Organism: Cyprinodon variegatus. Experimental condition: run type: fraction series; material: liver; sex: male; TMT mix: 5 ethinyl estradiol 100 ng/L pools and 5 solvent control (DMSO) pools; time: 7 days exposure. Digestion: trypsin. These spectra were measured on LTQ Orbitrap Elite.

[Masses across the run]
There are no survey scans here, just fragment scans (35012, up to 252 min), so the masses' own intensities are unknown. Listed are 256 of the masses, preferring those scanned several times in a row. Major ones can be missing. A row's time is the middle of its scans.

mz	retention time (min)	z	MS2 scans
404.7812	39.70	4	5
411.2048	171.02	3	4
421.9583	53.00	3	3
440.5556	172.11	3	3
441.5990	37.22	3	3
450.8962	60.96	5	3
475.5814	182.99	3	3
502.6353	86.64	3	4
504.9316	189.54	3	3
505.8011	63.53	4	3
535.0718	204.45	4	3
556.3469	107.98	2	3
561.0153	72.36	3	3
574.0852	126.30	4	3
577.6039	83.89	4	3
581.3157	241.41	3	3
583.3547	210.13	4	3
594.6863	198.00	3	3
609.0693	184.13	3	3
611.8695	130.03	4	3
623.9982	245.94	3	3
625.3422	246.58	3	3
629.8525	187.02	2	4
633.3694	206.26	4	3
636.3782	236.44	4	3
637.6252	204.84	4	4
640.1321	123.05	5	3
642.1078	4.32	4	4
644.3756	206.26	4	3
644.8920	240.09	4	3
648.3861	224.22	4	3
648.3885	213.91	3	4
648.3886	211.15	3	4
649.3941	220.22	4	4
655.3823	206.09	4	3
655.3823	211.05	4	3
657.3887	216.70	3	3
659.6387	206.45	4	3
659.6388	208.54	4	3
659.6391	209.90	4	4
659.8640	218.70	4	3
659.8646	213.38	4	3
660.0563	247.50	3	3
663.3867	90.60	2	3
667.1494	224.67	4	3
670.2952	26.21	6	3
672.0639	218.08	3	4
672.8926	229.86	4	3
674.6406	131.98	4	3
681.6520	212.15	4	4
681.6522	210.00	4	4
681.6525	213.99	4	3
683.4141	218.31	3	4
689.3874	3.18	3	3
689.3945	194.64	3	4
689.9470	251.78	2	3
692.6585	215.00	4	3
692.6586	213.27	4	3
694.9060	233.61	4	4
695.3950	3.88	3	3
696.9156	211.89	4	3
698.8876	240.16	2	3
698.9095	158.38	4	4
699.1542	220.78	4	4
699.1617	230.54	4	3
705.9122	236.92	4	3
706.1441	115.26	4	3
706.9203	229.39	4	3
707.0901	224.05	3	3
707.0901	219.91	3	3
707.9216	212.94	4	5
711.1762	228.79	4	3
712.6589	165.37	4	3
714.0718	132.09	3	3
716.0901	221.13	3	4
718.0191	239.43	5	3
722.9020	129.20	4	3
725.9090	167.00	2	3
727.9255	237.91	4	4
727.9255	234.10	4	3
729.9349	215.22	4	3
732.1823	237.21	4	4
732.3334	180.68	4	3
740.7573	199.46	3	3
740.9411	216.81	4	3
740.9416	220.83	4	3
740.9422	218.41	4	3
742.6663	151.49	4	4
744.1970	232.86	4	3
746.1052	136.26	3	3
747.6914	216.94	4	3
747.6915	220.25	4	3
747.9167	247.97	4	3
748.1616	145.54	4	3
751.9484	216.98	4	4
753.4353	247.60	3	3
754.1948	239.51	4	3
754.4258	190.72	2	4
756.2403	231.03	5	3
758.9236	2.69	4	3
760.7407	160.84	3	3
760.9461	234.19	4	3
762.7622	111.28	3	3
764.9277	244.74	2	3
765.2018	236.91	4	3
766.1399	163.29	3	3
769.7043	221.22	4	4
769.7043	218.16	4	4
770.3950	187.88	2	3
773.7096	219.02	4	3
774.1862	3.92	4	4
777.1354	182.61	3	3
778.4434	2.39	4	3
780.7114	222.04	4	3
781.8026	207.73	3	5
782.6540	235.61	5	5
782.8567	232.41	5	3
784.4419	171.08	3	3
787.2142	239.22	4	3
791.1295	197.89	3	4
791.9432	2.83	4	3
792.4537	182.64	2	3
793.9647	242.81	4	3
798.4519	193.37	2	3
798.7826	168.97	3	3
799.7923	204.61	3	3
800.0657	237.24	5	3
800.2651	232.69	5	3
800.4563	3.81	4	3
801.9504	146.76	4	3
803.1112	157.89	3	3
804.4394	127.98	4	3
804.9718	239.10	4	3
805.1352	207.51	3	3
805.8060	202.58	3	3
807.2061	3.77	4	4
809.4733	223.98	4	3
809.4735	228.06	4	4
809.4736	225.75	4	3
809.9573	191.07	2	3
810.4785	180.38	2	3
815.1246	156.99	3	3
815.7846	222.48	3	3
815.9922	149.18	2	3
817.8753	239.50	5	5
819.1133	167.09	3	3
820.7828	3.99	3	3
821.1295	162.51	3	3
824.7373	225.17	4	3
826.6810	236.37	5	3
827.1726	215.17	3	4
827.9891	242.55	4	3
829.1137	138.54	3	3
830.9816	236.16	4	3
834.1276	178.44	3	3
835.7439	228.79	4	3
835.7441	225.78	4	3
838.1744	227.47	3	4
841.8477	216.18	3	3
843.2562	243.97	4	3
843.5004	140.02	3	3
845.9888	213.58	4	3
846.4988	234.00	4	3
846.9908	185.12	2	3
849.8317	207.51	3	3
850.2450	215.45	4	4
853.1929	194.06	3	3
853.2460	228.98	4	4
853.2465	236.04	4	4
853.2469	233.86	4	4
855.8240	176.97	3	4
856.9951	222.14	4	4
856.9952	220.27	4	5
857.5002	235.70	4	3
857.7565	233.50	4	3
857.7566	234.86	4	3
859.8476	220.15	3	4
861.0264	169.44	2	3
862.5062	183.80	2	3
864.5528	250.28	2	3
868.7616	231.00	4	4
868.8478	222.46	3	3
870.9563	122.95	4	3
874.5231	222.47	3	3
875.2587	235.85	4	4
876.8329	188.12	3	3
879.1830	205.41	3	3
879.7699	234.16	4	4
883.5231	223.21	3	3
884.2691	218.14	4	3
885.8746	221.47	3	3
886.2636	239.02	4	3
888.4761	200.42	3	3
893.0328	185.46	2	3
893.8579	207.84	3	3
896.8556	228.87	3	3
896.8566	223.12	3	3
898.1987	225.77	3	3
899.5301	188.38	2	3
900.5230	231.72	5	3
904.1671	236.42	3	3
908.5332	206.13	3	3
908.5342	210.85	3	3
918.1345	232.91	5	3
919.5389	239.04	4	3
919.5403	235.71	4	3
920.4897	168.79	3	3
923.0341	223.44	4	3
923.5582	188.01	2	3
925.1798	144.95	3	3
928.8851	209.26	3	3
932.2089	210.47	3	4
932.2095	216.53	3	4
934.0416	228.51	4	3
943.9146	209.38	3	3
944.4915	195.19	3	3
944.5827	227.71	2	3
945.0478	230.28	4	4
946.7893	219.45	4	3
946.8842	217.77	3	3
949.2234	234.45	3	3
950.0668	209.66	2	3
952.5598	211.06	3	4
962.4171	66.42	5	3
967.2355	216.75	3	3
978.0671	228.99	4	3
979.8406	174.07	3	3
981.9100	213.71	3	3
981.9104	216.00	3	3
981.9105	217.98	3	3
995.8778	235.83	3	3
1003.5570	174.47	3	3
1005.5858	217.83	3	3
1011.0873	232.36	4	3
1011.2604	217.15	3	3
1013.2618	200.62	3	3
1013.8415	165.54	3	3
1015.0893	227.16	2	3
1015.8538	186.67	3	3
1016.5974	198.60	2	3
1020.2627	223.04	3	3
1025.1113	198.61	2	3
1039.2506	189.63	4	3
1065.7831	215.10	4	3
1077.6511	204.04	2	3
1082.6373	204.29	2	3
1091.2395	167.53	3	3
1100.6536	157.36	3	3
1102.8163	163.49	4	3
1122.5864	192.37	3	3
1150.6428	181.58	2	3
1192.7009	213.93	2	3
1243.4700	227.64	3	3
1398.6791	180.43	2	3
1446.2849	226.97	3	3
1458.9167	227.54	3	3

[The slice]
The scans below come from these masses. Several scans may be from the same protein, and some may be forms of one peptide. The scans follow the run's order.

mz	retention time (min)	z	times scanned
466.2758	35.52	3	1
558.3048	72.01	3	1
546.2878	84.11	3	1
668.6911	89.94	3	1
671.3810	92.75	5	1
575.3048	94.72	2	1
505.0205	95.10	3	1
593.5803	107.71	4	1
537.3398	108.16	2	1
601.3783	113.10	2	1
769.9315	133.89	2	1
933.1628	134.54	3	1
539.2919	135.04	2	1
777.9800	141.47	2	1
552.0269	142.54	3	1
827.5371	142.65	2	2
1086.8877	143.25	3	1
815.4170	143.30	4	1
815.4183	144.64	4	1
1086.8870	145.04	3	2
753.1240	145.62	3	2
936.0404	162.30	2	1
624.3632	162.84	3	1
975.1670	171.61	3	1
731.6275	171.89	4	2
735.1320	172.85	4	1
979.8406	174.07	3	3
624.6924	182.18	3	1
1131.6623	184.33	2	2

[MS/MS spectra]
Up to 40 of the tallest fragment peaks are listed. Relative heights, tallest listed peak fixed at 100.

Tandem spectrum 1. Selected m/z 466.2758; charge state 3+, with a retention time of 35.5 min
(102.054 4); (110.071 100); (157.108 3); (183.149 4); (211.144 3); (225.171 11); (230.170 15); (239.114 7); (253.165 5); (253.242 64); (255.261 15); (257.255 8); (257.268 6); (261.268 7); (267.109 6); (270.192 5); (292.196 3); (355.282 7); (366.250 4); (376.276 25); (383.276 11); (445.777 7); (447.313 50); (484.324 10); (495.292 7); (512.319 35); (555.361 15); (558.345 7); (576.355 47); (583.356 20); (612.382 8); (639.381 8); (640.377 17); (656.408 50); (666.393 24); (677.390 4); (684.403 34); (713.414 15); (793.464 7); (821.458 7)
Assignment: RLIEATHEAK(+229.16) [99%]
Fragment assignments: Imm-E = 102.054, Imm-H = 110.071, tag ion = 230.170, TH internal = 239.114, b2-NH3 = 253.165, HE internal = 267.109, b2 = 270.192, a3 = 355.282, b3-NH3 = 366.250, y1 = 376.276, b3 = 383.276, y2 = 447.313, a4 = 484.324, b4-NH3 = 495.292, b4 = 512.319, a5 = 555.361, y3-H2O = 558.345, y3 = 576.355, b5 = 583.356, a6 = 656.408, b6-H2O = 666.393, b6 = 684.403, y4 = 713.414, a7 = 793.464, b7 = 821.458

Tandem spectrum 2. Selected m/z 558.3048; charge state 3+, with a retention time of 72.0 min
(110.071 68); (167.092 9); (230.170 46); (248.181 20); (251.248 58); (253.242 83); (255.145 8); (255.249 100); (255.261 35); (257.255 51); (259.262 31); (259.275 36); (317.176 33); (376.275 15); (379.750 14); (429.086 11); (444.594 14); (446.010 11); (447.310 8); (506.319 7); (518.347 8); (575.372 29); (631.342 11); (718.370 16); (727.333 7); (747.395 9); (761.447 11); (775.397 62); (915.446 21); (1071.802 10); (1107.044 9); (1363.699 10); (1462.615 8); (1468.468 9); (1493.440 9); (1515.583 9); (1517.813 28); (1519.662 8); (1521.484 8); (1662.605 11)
Assignment: (+229.16)-LC(+57.02)QSGHWGAAK(+229.16) [99%]
Fragment assignments: Imm-H = 110.071, tag ion = 230.170, y1 = 376.275, y2 = 447.310, y3 = 518.347, y4 = 575.372, b3 = 631.342, b4 = 718.370, a5 = 747.395, y5 = 761.447, b5 = 775.397

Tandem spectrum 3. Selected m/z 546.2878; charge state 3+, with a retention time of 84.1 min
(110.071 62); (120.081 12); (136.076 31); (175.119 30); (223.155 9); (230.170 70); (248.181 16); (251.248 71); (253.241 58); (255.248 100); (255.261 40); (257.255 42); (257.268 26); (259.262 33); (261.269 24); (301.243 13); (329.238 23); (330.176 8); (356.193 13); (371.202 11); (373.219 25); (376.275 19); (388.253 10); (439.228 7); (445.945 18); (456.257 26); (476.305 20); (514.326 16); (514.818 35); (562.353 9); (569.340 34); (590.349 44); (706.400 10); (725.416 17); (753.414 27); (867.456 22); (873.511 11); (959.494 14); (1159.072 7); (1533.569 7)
Assignment: (+229.16)-VFNYNHLM(+15.99)PTR [99%]
Fragment assignments: Imm-H = 110.071, Imm-F = 120.081, Imm-Y = 136.076, y1 = 175.119, tag ion = 230.170, a1 = 301.243, b1 = 329.238, y3-NH3 = 356.193, y3 = 373.219, y4-CH4SO = 456.257, b2 = 476.305, a3 = 562.353, y5-CH4SO = 569.340, b3 = 590.349, y6-CH4SO = 706.400, a4 = 725.416, b4 = 753.414, b5 = 867.456

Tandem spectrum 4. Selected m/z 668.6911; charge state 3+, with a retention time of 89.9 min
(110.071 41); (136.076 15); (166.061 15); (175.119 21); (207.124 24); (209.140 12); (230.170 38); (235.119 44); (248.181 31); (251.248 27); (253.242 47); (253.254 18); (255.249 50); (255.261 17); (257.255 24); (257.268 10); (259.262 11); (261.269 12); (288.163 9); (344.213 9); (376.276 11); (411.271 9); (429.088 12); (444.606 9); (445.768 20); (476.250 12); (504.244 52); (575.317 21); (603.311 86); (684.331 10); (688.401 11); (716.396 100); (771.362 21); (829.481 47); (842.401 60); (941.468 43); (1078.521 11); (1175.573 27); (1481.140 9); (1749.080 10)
Assignment: (+229.16)-NC(+57.02)VILPHVASASYSTR [99%]
Fragment assignments: Imm-H = 110.071, Imm-Y = 136.076, y1 = 175.119, PH-CO internal = 207.124, tag ion = 230.170, PH internal = 235.119, b1 = 344.213, a2 = 476.250, b2 = 504.244, a3 = 575.317, b3 = 603.311, y6 = 684.331, a4 = 688.401, b4 = 716.396, y7 = 771.362, b5 = 829.481, y8 = 842.401, y9 = 941.468, y10 = 1078.521, y11 = 1175.573

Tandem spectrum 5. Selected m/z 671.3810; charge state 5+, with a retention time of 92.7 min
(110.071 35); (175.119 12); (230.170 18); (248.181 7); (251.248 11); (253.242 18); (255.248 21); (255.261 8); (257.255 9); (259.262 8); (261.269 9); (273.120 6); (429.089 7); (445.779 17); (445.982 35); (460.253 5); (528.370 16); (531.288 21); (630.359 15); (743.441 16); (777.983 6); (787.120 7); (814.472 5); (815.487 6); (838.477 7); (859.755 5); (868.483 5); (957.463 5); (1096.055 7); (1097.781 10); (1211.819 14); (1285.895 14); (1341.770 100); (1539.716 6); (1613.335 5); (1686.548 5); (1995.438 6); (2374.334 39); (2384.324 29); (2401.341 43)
Assignment: K(+229.16)AVIVK(+229.16)NIDDGTADRPYSHALVAGIDR [60%] or (+229.16)-KAVIVK(+229.16)NIDDGTADRPYSHALVAGIDR [25%]
Fragment assignments (first sequence): Imm-H = 110.071, y1 = 175.119, tag ion = 230.170, y2-NH3 = 273.120, y4 = 460.253, b3 = 528.370, y5 = 531.288, y6 = 630.359, y7 = 743.441, b10^2 = 777.983, y8 = 814.472, b6 = 1097.781, b7 = 1211.819, b18-H2O = 2384.324

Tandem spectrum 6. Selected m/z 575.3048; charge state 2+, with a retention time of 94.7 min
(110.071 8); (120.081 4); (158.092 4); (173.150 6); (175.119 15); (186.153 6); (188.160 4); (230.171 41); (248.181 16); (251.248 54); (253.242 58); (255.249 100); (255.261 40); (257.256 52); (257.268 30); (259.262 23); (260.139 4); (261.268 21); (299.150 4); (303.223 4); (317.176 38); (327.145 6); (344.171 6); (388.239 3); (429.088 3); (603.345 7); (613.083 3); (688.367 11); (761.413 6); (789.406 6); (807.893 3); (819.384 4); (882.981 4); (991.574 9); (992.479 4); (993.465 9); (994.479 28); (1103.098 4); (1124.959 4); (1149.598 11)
Assignment: (+229.16)-TGGWGTWR [90%]
Fragment assignments: y1-NH3 = 158.092, y1 = 175.119, tag ion = 230.171, y4^2 = 260.139, a1 = 303.223, y2-NH3 = 344.171, b2 = 388.239, b5 = 688.367, a6 = 761.413, b6 = 789.406, y7 = 819.384, precursor = 1149.598

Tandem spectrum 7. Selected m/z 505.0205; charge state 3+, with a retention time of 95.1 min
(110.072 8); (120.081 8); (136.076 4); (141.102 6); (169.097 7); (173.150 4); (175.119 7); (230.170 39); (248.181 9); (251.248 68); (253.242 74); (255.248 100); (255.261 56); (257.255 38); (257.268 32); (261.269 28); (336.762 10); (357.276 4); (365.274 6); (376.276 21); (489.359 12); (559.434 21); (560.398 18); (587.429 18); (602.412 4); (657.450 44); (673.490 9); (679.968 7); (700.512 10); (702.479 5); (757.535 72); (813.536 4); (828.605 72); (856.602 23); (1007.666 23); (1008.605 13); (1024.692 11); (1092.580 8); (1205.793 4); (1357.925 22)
Assignment: (+229.16)-K(+229.16)LGVPALK(+229.16) [99%]
Fragment assignments: tag ion = 230.170, y1 = 376.276, y2 = 489.359, a1 = 559.434, y3 = 560.398, b1 = 587.429, y4 = 657.450, b2 = 700.512, b3 = 757.535, y6 = 813.536, a4 = 828.605, b4 = 856.602, b6-NH3 = 1007.666, b6 = 1024.692

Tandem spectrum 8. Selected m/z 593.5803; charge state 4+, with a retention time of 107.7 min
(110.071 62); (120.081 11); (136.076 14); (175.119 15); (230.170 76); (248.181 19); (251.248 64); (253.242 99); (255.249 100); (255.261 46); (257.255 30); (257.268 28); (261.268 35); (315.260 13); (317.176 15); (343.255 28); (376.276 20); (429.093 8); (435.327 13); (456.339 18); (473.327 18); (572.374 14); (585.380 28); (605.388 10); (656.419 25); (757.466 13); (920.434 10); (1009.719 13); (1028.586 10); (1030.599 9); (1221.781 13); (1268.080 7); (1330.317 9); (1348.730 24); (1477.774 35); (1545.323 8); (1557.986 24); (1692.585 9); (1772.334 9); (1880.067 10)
Assignment: (+229.16)-LIEATHEAK(+229.16)TGGWGTWR [99%]
Fragment assignments: Imm-H = 110.071, y1 = 175.119, tag ion = 230.170, a1 = 315.260, b1 = 343.255, b2 = 456.339, b3 = 585.380, b4 = 656.419, b5 = 757.466, y8 = 920.434, y10 = 1348.730, y11 = 1477.774

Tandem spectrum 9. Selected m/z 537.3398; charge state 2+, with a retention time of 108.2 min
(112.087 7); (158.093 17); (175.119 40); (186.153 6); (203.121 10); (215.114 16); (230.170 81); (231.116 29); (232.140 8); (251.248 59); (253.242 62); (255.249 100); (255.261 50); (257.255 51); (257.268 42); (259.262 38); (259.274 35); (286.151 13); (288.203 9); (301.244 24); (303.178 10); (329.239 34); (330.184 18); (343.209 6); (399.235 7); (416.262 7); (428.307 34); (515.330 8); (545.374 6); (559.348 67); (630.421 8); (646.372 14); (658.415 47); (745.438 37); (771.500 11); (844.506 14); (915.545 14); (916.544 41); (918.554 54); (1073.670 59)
Assignment: (+229.16)-VVMVLAGR [99%]
Fragment assignments: Imm-R-NH3 = 112.087, y1-NH3 = 158.093, y1 = 175.119, y2-NH3 = 215.114, tag ion = 230.170, y2 = 232.140, y3-NH3 = 286.151, a1 = 301.244, y3 = 303.178, b1 = 329.239, VMV internal = 330.184, y4-NH3 = 399.235, y4 = 416.262, b2 = 428.307, y5 = 515.330, b3 = 559.348, a4 = 630.421, y6 = 646.372, b4 = 658.415, y7 = 745.438, b5 = 771.500, precursor = 1073.670

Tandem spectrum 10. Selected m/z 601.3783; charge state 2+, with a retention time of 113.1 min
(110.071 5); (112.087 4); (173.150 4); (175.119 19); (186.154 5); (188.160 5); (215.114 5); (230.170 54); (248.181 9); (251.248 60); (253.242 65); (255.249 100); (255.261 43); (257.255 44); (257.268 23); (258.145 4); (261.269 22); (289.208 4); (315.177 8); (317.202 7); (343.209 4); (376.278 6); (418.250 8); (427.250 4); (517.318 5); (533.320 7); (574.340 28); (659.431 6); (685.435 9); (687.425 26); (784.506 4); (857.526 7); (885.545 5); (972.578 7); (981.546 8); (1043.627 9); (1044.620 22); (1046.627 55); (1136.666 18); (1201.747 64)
Assignment: (+229.16)-STVGILGLGR [80%] or (+229.16)-STVGIIGLGR [15%]
Fragment assignments (first sequence): Imm-R-NH3 = 112.087, y1 = 175.119, y2-NH3 = 215.114, tag ion = 230.170, a1 = 289.208, b1 = 317.202, b2 = 418.250, b3 = 517.318, b4 = 574.340, a5 = 659.431, y7 = 685.435, b5 = 687.425, y8 = 784.506, b7 = 857.526, y9 = 885.545, precursor = 1201.747

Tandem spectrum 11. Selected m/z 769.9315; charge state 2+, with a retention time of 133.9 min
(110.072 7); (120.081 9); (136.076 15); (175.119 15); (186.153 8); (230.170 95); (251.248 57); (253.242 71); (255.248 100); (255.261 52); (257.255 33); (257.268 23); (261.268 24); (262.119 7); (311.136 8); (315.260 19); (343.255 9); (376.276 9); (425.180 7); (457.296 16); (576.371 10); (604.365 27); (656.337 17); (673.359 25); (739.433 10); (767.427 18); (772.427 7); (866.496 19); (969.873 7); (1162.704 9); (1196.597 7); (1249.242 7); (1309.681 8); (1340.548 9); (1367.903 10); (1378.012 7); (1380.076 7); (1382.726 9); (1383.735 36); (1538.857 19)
Assignment: (+229.16)-INFYVPGSSLGR [99%]
Fragment assignments: Imm-F = 120.081, Imm-Y = 136.076, y1 = 175.119, tag ion = 230.170, a1 = 315.260, b1 = 343.255, NFY internal = 425.180, b2 = 457.296, a3 = 576.371, b3 = 604.365, y7-NH3 = 656.337, y7 = 673.359, a4 = 739.433, b4 = 767.427, y8 = 772.427, b5 = 866.496, y11 = 1196.597, precursor = 1538.857

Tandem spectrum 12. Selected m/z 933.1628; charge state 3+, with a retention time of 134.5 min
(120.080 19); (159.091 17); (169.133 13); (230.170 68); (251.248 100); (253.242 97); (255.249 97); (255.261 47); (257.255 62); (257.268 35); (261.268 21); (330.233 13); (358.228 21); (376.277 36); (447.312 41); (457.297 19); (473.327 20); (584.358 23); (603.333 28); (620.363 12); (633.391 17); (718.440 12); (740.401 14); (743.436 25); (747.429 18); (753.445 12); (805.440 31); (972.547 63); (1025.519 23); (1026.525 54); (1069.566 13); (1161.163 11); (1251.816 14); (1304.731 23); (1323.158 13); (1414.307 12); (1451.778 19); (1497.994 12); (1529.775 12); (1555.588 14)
Assignment: (+229.16)-QVFRPDNFVFGQSGAGNNWAK(+229.16) [90%]
Fragment assignments: Imm-F = 120.080, Imm-W = 159.091, tag ion = 230.170, a1 = 330.233, b1 = 358.228, y1 = 376.277, y2 = 447.312, b2 = 457.297, y3 = 633.391, b10^2 = 740.401, b4-NH3 = 743.436, y4 = 747.429, b6 = 972.547, b7-NH3 = 1069.566

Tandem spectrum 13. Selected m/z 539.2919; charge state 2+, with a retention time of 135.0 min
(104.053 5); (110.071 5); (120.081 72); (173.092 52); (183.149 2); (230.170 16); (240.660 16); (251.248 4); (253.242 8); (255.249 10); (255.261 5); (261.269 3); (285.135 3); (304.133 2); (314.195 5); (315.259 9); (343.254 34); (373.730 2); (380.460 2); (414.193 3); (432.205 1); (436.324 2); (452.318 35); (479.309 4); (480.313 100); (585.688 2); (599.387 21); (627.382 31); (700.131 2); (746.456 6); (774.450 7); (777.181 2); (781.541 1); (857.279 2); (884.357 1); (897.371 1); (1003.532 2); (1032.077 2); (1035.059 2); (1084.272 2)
Assignment: (+229.16)-LHFFMPG [90%]
Fragment assignments: Imm-M = 104.053, Imm-H = 110.071, Imm-F = 120.081, y2 = 173.092, tag ion = 230.170, HF internal = 285.135, y3 = 304.133, a1 = 315.259, b1 = 343.254, HFF internal = 432.205, a2 = 452.318, b2 = 480.313, a3 = 599.387, b3 = 627.382, a4 = 746.456, b4 = 774.450

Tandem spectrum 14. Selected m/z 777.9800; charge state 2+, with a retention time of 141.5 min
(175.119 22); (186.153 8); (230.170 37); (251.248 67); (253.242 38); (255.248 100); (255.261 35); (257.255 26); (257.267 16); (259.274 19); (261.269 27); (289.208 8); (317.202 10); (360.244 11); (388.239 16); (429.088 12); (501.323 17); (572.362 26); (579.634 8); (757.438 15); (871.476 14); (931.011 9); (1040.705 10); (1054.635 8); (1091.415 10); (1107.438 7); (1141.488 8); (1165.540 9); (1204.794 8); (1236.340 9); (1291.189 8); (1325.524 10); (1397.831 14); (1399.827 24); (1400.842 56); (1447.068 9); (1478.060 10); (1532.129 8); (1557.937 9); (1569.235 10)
Assignment: (+229.16)-SALAANNLLLGLR [99%]
Fragment assignments: y1 = 175.119, tag ion = 230.170, a1 = 289.208, b1 = 317.202, a2 = 360.244, b2 = 388.239, b3 = 501.323, b4 = 572.362, b6 = 757.438, b7 = 871.476, y10 = 1054.635

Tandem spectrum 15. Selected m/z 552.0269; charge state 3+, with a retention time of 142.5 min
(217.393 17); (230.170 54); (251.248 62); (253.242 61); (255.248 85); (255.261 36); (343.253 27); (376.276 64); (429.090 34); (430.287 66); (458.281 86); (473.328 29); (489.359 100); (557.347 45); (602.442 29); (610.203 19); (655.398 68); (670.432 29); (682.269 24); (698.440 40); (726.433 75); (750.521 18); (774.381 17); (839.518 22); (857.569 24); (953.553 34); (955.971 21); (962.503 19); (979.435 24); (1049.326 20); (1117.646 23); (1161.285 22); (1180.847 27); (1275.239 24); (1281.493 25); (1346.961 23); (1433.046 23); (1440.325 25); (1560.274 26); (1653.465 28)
Assignment: (+229.16)-ISPQALNVIIK(+229.16) [99%]
Fragment assignments: tag ion = 230.170, b1 = 343.253, y1 = 376.276, b2 = 430.287, y2 = 489.359, y3 = 602.442, b4 = 655.398, a5 = 698.440, b5 = 726.433, b6 = 839.518, b7 = 953.553

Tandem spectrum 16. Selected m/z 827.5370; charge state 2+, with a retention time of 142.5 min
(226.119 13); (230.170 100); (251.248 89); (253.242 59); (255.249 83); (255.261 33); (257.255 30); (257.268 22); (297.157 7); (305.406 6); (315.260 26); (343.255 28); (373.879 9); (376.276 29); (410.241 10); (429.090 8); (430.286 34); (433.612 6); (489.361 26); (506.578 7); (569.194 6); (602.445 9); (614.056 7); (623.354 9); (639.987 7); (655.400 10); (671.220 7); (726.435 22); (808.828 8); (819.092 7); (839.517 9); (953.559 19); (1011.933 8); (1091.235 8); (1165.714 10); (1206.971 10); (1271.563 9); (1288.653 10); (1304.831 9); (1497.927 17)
Same neutral mass as scan 15, in a different charge state and at about the same time. The peaks in common include scan 15's b2, b4, b5, b6, b7, y1, y2 and y3.
Assignment: (+229.16)-ISPQALNVIIK(+229.16) [99%]
Fragment assignments: tag ion = 230.170, PQA internal = 297.157, a1 = 315.260, b1 = 343.255, y1 = 376.276, PQAL internal = 410.241, b2 = 430.286, y2 = 489.361, y3 = 602.445, PQALNV internal = 623.354, b4 = 655.400, b5 = 726.435, b6 = 839.517, b7 = 953.559, b9 = 1165.714

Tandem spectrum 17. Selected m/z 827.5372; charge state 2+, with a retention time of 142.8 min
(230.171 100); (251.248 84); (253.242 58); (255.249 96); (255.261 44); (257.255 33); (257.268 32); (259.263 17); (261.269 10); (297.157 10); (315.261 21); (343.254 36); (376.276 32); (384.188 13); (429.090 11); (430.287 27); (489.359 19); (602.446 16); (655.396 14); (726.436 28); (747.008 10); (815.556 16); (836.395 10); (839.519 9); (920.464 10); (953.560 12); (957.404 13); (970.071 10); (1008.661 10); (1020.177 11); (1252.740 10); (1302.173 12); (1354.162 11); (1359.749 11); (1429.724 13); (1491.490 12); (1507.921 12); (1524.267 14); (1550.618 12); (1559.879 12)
Same precursor as scan 16 and at about the same time. Recurring here: scan 16's b2, b4, b5, b6, b7, y1, y2 and y3.
Assignment: (+229.16)-ISPQALNVIIK(+229.16) [99%]
Fragment assignments: tag ion = 230.171, PQA internal = 297.157, a1 = 315.261, b1 = 343.254, y1 = 376.276, SPQA internal = 384.188, b2 = 430.287, y2 = 489.359, y3 = 602.446, b4 = 655.396, b5 = 726.436, y5 = 815.556, b6 = 839.519, b7 = 953.560

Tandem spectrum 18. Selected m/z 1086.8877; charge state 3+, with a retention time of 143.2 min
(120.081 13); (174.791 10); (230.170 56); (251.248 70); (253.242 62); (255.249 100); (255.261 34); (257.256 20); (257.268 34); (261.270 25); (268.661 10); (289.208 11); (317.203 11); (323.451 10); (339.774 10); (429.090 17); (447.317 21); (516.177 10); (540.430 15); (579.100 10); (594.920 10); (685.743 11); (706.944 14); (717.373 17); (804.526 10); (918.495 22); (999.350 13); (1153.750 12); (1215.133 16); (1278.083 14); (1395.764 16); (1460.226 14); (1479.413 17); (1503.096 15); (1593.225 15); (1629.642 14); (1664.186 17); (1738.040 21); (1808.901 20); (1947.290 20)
Assignment: (+229.16)-SGPYGQVFRPDNFVFGQSGAGNNWAK(+229.16) [60%]
Fragment assignments: Imm-F = 120.081, tag ion = 230.170, a1 = 289.208, b1 = 317.203, y2 = 447.317, b11^2 = 717.373, b7 = 918.495, y15-NH3 = 1808.901

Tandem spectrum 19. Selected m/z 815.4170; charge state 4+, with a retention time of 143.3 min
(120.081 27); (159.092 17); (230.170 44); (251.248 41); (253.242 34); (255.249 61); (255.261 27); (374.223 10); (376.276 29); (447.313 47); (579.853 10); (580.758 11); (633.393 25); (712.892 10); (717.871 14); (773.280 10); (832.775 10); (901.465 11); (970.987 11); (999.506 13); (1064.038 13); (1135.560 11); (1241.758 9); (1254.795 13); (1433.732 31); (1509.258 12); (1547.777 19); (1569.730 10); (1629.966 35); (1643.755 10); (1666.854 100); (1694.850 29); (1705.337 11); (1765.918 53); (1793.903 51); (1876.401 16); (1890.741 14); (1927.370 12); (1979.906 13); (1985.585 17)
Against scan 12, this peptide measures about 461.17 Da heavier. Shared peaks include that scan's y1, y2 and y3. Shifted by that mass, divided by the ion's charge: scan 12's b6 to 1433.732 (b11 here), b10^2 to 970.987 (b15^2 here).
Assignment: (+229.16)-SGPYGQVFRPDNFVFGQSGAGNNWAK(+229.16) [90%]
Fragment assignments: Imm-F = 120.081, Imm-W = 159.092, tag ion = 230.170, b2 = 374.223, y1 = 376.276, y2 = 447.313, y3 = 633.393, b7-NH3 = 901.465, b15^2 = 970.987, b16^2 = 999.506, b19^2 = 1135.560, b11 = 1433.732, b12 = 1547.777, a13 = 1666.854, b13 = 1694.850, a14 = 1765.918, b14 = 1793.903

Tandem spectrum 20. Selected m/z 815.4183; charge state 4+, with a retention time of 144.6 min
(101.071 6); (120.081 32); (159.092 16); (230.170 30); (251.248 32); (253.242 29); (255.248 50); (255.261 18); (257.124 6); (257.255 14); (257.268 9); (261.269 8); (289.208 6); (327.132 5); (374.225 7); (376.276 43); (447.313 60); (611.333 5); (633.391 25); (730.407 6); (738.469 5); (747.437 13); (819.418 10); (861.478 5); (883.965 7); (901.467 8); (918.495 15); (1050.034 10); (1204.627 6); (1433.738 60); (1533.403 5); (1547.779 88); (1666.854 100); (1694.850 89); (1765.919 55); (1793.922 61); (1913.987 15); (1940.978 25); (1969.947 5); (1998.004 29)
The same precursor as scan 19. The peaks in common include scan 19's b2, b11, b12, b13, b14, y1, y2 and y3.
Assignment: (+229.16)-SGPYGQVFRPDNFVFGQSGAGNNWAK(+229.16) [99%]
Fragment assignments: Imm-Q = 101.071, Imm-F = 120.081, Imm-W = 159.092, tag ion = 230.170, a1 = 289.208, PDN internal = 327.132, b2 = 374.225, y1 = 376.276, y2 = 447.313, b9^2 = 611.333, y3 = 633.391, y4-NH3 = 730.407, y4 = 747.437, b6 = 819.418, y5 = 861.478, b7-NH3 = 901.467, b7 = 918.495, b9-NH3 = 1204.627, b11 = 1433.738, b12 = 1547.779, a13 = 1666.854, b13 = 1694.850, a14 = 1765.919, b14 = 1793.922, b15 = 1940.978, b16 = 1998.004

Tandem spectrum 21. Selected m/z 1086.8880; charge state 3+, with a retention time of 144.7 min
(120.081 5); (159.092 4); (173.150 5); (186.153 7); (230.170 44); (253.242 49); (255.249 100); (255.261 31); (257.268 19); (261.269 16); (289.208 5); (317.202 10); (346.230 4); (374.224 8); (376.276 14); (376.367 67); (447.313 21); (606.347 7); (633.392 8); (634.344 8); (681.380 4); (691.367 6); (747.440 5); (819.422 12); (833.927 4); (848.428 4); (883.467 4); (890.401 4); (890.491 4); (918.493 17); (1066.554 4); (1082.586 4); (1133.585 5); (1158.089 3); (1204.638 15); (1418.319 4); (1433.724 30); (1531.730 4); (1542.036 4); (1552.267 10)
Same neutral mass as scan 20, at another charge and at about the same time. The peaks in common include scan 20's b2, b6, b7, b11, y1, y2, y3 and y4.
Assignment: (+229.16)-SGPYGQVFRPDNFVFGQSGAGNNWAK(+229.16) [90%]
Fragment assignments: Imm-F = 120.081, Imm-W = 159.092, tag ion = 230.170, a1 = 289.208, b1 = 317.202, a2 = 346.230, b2 = 374.224, y1 = 376.276, y2 = 447.313, a4 = 606.347, y3 = 633.392, b4 = 634.344, b5 = 691.367, y4 = 747.440, b6 = 819.422, a7 = 890.491, b7 = 918.493, y9 = 1133.585, b9-NH3 = 1204.638, b11 = 1433.724

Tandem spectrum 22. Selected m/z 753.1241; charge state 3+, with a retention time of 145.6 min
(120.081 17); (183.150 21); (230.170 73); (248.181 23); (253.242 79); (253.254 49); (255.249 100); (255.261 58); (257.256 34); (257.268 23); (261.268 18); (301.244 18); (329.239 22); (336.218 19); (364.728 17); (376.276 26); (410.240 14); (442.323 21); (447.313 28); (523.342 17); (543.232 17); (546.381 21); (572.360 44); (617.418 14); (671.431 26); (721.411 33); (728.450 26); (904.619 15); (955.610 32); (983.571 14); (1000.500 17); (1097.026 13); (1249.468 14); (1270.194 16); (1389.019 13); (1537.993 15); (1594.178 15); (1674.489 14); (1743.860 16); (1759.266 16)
Assignment: (+229.16)-AISAVGSSSLSIPIQAVAK(+229.16) [90%]
Fragment assignments: tag ion = 230.170, y5-NH3^2 = 364.728, y1 = 376.276, PIQA internal = 410.240, y2 = 447.313, y3 = 546.381, b4 = 572.360, y4 = 617.418, b5 = 671.431, b6 = 728.450, y7 = 955.610

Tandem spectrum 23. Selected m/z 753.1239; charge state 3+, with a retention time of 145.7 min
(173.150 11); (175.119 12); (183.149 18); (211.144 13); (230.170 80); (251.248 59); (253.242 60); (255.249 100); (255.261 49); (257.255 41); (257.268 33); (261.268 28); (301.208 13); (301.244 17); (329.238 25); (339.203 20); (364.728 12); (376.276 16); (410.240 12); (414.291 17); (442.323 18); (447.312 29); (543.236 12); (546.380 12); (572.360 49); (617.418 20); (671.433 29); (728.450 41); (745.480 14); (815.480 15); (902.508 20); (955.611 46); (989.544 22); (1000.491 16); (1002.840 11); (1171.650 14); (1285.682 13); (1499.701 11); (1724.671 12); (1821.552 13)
The same precursor as scan 22 and at about the same time. Shared peaks include scan 22's b4, b5, b6, y1, y2, y3, y4 and y7.
Assignment: (+229.16)-AISAVGSSSLSIPIQAVAK(+229.16) [99%]
Fragment assignments: tag ion = 230.170, b1 = 301.208, PIQ internal = 339.203, y5-NH3^2 = 364.728, y1 = 376.276, PIQA internal = 410.240, b2 = 414.291, y2 = 447.312, y3 = 546.380, b4 = 572.360, y4 = 617.418, b5 = 671.433, b6 = 728.450, y5 = 745.480, b7 = 815.480, b8 = 902.508, y7 = 955.611, b9 = 989.544, b11-H2O = 1171.650

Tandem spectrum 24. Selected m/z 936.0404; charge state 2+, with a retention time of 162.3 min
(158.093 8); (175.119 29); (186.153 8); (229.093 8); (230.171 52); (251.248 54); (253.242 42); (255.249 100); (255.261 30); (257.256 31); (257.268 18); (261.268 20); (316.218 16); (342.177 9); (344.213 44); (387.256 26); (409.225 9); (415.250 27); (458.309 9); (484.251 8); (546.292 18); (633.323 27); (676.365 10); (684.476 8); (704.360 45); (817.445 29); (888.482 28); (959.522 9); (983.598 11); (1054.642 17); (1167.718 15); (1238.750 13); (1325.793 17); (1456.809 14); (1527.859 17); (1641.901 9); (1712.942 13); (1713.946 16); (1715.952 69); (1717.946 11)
Against scan 14, this peptide measures about 316.12 Da heavier. Shared peaks include that scan's y1 and y10. Shifted by that mass: that scan's b1 to 633.323 (b4 here), b2 to 704.360 (b5 here), b3 to 817.445 (b6 here), b4 to 888.482 (b7 here).
Assignment: (+229.16)-NAMSALAANNLLLGLR [99%]
Fragment assignments: y1-NH3 = 158.093, y1 = 175.119, NN internal = 229.093, tag ion = 230.171, a1 = 316.218, NNL internal = 342.177, b1 = 344.213, a2 = 387.256, b2 = 415.250, y4 = 458.309, b3 = 546.292, b4 = 633.323, a5 = 676.365, y6 = 684.476, b5 = 704.360, b6 = 817.445, b7 = 888.482, b8 = 959.522, y9 = 983.598, y10 = 1054.642, y11 = 1167.718, y12 = 1238.750, y13 = 1325.793, y15 = 1527.859

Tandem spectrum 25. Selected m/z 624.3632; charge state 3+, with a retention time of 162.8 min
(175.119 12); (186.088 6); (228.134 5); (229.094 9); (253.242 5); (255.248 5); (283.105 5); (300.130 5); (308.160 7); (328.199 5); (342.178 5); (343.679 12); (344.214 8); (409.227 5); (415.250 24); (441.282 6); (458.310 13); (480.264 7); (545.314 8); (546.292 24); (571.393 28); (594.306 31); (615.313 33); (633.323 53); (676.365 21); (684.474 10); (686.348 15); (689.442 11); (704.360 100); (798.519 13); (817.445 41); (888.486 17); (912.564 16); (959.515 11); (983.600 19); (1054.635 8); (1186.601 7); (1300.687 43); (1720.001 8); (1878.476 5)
Same neutral mass as scan 24, in a different charge state. The peaks in common include that scan's b6, b7, b8, y1, y4, y6, y9 and y10.
Assignment: (+229.16)-NAMSALAANNLLLGLR [99%]
Fragment assignments: y1 = 175.119, AN internal = 186.088, NL internal = 228.134, NN internal = 229.094, ANN internal = 300.130, y3-NH3 = 328.199, NNL internal = 342.178, b1 = 344.214, b2 = 415.250, y4-NH3 = 441.282, y4 = 458.310, b3 = 546.292, y5 = 571.393, b4-H2O = 615.313, b4 = 633.323, a5 = 676.365, y6 = 684.474, b5-H2O = 686.348, b5 = 704.360, y7 = 798.519, b6 = 817.445, b7 = 888.486, y8 = 912.564, b8 = 959.515, y9 = 983.600, y10 = 1054.635, b11 = 1300.687

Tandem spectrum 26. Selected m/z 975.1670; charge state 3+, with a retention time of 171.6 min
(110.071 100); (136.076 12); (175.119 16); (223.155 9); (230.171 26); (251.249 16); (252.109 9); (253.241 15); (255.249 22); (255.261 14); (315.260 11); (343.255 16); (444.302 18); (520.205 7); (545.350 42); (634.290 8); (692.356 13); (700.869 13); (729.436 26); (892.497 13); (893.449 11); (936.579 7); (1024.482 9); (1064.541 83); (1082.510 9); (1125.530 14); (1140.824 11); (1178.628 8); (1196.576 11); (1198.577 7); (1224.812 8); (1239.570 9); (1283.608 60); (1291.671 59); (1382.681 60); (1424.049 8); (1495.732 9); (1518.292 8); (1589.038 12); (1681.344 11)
Assignment: (+229.16)-LTTPSYGDLNHLVSATMSGVTTC(+57.02)LR [99%]
Fragment assignments: Imm-H = 110.071, Imm-Y = 136.076, y1 = 175.119, tag ion = 230.171, NH internal = 252.109, a1 = 315.260, b1 = 343.255, b2 = 444.302, PSYGD internal = 520.205, b3 = 545.350, b5 = 729.436, b6 = 892.497, y8 = 893.449, y9 = 1024.482, b8 = 1064.541, y10 = 1125.530, y11 = 1196.576, y12 = 1283.608, b10 = 1291.671, y13 = 1382.681

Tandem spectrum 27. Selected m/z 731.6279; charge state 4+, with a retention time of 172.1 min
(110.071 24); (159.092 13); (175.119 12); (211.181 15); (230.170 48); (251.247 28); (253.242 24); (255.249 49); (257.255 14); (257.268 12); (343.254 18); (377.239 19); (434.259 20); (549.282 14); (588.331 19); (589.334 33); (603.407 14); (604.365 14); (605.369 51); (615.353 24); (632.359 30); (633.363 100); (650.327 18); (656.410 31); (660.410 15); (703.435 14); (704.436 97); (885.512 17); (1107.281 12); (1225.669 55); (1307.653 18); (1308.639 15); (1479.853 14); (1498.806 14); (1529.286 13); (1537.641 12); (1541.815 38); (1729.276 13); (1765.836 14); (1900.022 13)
Assignment: (+229.16)-LTTPSYGDLNHLVSATMSGVTTC(+57.02)LR [90%]
Fragment assignments: Imm-H = 110.071, y1 = 175.119, tag ion = 230.170, b1 = 343.254, y4 = 549.282, y5 = 650.327, b12 = 1541.815

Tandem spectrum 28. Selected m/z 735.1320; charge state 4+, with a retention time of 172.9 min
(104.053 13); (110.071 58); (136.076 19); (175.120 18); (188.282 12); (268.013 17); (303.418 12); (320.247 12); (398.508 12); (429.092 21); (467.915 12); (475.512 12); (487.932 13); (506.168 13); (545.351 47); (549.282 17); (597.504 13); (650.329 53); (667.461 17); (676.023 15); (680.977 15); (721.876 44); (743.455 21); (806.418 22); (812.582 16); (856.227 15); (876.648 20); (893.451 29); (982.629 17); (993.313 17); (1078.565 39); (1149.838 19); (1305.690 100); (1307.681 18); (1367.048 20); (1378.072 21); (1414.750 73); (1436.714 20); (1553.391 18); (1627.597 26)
Assignment: (+229.16)-LTTPTYGDLNHLVSATMSGVTTC(+57.02)LR [90%]
Fragment assignments: Imm-M = 104.053, Imm-H = 110.071, Imm-Y = 136.076, y1 = 175.120, b3 = 545.351, y4 = 549.282, y5 = 650.329, b11^2 = 721.876, b5 = 743.455, y7 = 806.418, y8 = 893.451, b8 = 1078.565, b10 = 1305.690

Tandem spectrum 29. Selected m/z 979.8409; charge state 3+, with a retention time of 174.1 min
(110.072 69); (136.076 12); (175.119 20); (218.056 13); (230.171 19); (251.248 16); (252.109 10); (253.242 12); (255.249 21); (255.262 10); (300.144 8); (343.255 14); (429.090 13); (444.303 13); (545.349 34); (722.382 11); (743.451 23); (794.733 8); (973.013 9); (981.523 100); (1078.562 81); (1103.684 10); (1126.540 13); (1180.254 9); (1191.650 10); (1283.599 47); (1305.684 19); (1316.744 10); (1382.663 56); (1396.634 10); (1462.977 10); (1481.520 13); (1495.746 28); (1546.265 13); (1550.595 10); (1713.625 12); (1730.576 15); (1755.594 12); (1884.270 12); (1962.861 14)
The same neutral mass as scan 28, at another charge. Shared peaks include that scan's b3, b5, b8, b10 and y1.
Assignment: (+229.16)-LTTPTYGDLNHLVSATMSGVTTC(+57.02)LR [90%]
Fragment assignments: Imm-H = 110.072, Imm-Y = 136.076, y1 = 175.119, tag ion = 230.171, NH internal = 252.109, b1 = 343.255, b2 = 444.303, b3 = 545.349, b5 = 743.451, b8 = 1078.562, b9 = 1191.650, y12 = 1283.599, b10 = 1305.684, y13 = 1382.663, y14 = 1495.746

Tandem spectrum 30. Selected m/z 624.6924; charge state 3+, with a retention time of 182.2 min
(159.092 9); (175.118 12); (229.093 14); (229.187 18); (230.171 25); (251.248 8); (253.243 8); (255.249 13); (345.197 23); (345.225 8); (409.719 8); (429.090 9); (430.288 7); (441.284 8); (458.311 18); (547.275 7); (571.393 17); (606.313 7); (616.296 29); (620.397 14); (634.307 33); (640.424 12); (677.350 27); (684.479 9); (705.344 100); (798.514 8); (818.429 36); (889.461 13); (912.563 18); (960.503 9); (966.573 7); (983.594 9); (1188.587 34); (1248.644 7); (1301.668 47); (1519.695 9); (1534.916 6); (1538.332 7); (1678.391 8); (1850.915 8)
Relative to scan 25, this peptide measures about 0.99 Da heavier. Recurring here: that scan's y1, y4, y5, y6, y7, y8 and y9. Shifted by that mass: that scan's b1 to 345.197, b3 to 547.275, b4 to 634.307, b5 to 705.344, b6 to 818.429.
Assignment: (+229.16)-N(+0.98)AMSALAANNLLLGLR [99%]
Fragment assignments: y1 = 175.118, NN internal = 229.093, tag ion = 230.171, b1 = 345.197, y3 = 345.225, y4-NH3 = 441.284, y4 = 458.311, b3 = 547.275, y5 = 571.393, a4 = 606.313, b4-H2O = 616.296, b4 = 634.307, a5 = 677.350, y6 = 684.479, b5 = 705.344, y7 = 798.514, b6 = 818.429, b7 = 889.461, y8 = 912.563, b8 = 960.503, y9-NH3 = 966.573, y9 = 983.594, b10 = 1188.587, b11 = 1301.668

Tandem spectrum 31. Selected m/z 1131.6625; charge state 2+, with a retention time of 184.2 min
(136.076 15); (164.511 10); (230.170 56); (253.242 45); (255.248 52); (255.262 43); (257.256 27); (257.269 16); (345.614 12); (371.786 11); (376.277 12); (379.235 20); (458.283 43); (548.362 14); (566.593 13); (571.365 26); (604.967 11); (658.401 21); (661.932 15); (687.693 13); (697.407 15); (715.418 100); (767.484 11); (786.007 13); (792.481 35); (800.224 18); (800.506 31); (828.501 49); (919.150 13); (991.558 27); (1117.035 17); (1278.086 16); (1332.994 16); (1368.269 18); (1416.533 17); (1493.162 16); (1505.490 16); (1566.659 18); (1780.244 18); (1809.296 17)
Assignment: (+229.16)-LDLSGIYPPIATPFTAK(+229.16) [99%]
Fragment assignments: Imm-Y = 136.076, tag ion = 230.170, y1 = 376.277, PPIA internal = 379.235, b2 = 458.283, y3 = 548.362, b3 = 571.365, b4 = 658.401, b5-H2O = 697.407, b5 = 715.418, y5 = 792.481, a6 = 800.506, b6 = 828.501, b7 = 991.558

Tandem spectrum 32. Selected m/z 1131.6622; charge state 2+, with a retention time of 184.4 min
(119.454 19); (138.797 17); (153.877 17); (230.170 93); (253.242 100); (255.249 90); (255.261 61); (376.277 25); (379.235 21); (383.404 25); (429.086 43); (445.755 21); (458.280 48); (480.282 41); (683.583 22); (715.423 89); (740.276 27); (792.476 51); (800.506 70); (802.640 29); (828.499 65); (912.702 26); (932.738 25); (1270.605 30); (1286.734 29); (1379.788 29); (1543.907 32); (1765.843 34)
The same precursor as scan 31 and at about the same time. Shared peaks include scan 31's b2, b5, b6, y1 and y5.
Assignment: (+229.16)-LDLSGIYPPIATPFTAK(+229.16) [90%]
Fragment assignments: tag ion = 230.170, y1 = 376.277, PPIA internal = 379.235, b2 = 458.280, PPIAT internal = 480.282, b5 = 715.423, y5 = 792.476, a6 = 800.506, b6 = 828.499

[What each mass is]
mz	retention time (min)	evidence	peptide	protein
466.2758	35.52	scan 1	RLIEATHEAK(+229.16)	Glyoxylate reductase/hydroxypyruvate reductase (A0A3Q2GP95)
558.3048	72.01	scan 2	(+229.16)-LC(+57.02)QSGHWGAAK(+229.16)	4-hydroxy-2-oxoglutarate aldolase, mitochondrial (A0A3Q2CAN0)
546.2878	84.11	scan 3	(+229.16)-VFNYNHLM(+15.99)PTR	60S ribosomal protein L27 (A0A3Q2D2Q8)
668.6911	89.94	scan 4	(+229.16)-NC(+57.02)VILPHVASASYSTR	Glyoxylate reductase/hydroxypyruvate reductase (A0A3Q2GP95)
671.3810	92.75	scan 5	K(+229.16)AVIVK(+229.16)NIDDGTADRPYSHALVAGIDR (site uncertain)	60S ribosomal protein L27 (A0A3Q2D2Q8)
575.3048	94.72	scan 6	(+229.16)-TGGWGTWR	Glyoxylate reductase/hydroxypyruvate reductase (A0A3Q2GP95)
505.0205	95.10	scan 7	(+229.16)-K(+229.16)LGVPALK(+229.16)	4-hydroxy-2-oxoglutarate aldolase, mitochondrial (A0A3Q2CAN0)
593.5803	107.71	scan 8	(+229.16)-LIEATHEAK(+229.16)TGGWGTWR	Glyoxylate reductase/hydroxypyruvate reductase (A0A3Q2GP95)
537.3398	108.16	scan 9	(+229.16)-VVMVLAGR	60S ribosomal protein L27 (A0A3Q2D2Q8)
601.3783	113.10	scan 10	(+229.16)-STVGILGLGR (I or L uncertain)	Glyoxylate reductase/hydroxypyruvate reductase (A0A3Q2GP95)
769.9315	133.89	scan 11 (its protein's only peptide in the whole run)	(+229.16)-INFYVPGSSLGR	FACT complex subunit (A0A3Q2D3C2) (rests on one peptide)
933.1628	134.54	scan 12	(+229.16)-QVFRPDNFVFGQSGAGNNWAK(+229.16)	Tubulin beta chain (A0A3Q2DJM2)
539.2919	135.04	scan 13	(+229.16)-LHFFMPG	Tubulin beta chain (A0A3Q2DJM2)
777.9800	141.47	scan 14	(+229.16)-SALAANNLLLGLR	Glyoxylate reductase/hydroxypyruvate reductase (A0A3Q2GP95)
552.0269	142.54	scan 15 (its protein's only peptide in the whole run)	(+229.16)-ISPQALNVIIK(+229.16)	Grancalcin (A0A3Q2CTZ3) (rests on one peptide)
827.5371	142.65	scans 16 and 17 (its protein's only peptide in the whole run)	(+229.16)-ISPQALNVIIK(+229.16)	Grancalcin (A0A3Q2CTZ3) (rests on one peptide)
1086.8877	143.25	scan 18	(+229.16)-SGPYGQVFRPDNFVFGQSGAGNNWAK(+229.16) (uncertain)	Tubulin beta chain (A0A3Q2DJM2), if the peptide is right
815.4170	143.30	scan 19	(+229.16)-SGPYGQVFRPDNFVFGQSGAGNNWAK(+229.16)	Tubulin beta chain (A0A3Q2DJM2)
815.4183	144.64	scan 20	(+229.16)-SGPYGQVFRPDNFVFGQSGAGNNWAK(+229.16)	Tubulin beta chain (A0A3Q2DJM2)
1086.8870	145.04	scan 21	(+229.16)-SGPYGQVFRPDNFVFGQSGAGNNWAK(+229.16)	Tubulin beta chain (A0A3Q2DJM2)
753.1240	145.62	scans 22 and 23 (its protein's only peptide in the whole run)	(+229.16)-AISAVGSSSLSIPIQAVAK(+229.16)	Protein HTATIP2 (A0A3Q2CEU1) (rests on one peptide)
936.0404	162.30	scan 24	(+229.16)-NAMSALAANNLLLGLR	Glyoxylate reductase/hydroxypyruvate reductase (A0A3Q2GP95)
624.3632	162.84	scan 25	(+229.16)-NAMSALAANNLLLGLR	Glyoxylate reductase/hydroxypyruvate reductase (A0A3Q2GP95)
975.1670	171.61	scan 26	(+229.16)-LTTPSYGDLNHLVSATMSGVTTC(+57.02)LR	a variant or close relative of Tubulin beta chain (A0A3Q2DJM2)
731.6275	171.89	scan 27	(+229.16)-LTTPSYGDLNHLVSATMSGVTTC(+57.02)LR	a variant or close relative of Tubulin beta chain (A0A3Q2DJM2)
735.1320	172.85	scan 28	(+229.16)-LTTPTYGDLNHLVSATMSGVTTC(+57.02)LR	Tubulin beta chain (A0A3Q2DJM2)
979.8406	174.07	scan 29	(+229.16)-LTTPTYGDLNHLVSATMSGVTTC(+57.02)LR	Tubulin beta chain (A0A3Q2DJM2)
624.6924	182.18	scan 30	(+229.16)-N(+0.98)AMSALAANNLLLGLR	Glyoxylate reductase/hydroxypyruvate reductase (A0A3Q2GP95)
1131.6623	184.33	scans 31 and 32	(+229.16)-LDLSGIYPPIATPFTAK(+229.16)	4-hydroxy-2-oxoglutarate aldolase, mitochondrial (A0A3Q2CAN0)

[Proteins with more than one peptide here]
- Scans 1, 4, 6, 8, 10, 14, 24, 25 and 30: 7 peptides of Glyoxylate reductase/hydroxypyruvate reductase (A0A3Q2GP95). These scans cover residues 155-172, 184-193 and 317-348 of its 358 residues.
- Scans 2, 7, 31 and 32: 3 peptides of 4-hydroxy-2-oxoglutarate aldolase, mitochondrial (A0A3Q2CAN0). These scans cover residues 35-51, 250-260 and 276-283 of its 321 residues.
- Scans 3, 5 and 9: 3 peptides of 60S ribosomal protein L27 (A0A3Q2D2Q8). These scans cover residues 10-17, 22-48 and 74-84 of its 136 residues.
- Scans 12, 13, 19, 20, 21, 26, 27, 28 and 29: 5 peptides of Tubulin beta chain (A0A3Q2DJM2) or of its close relatives. Scan 18 may belong here too.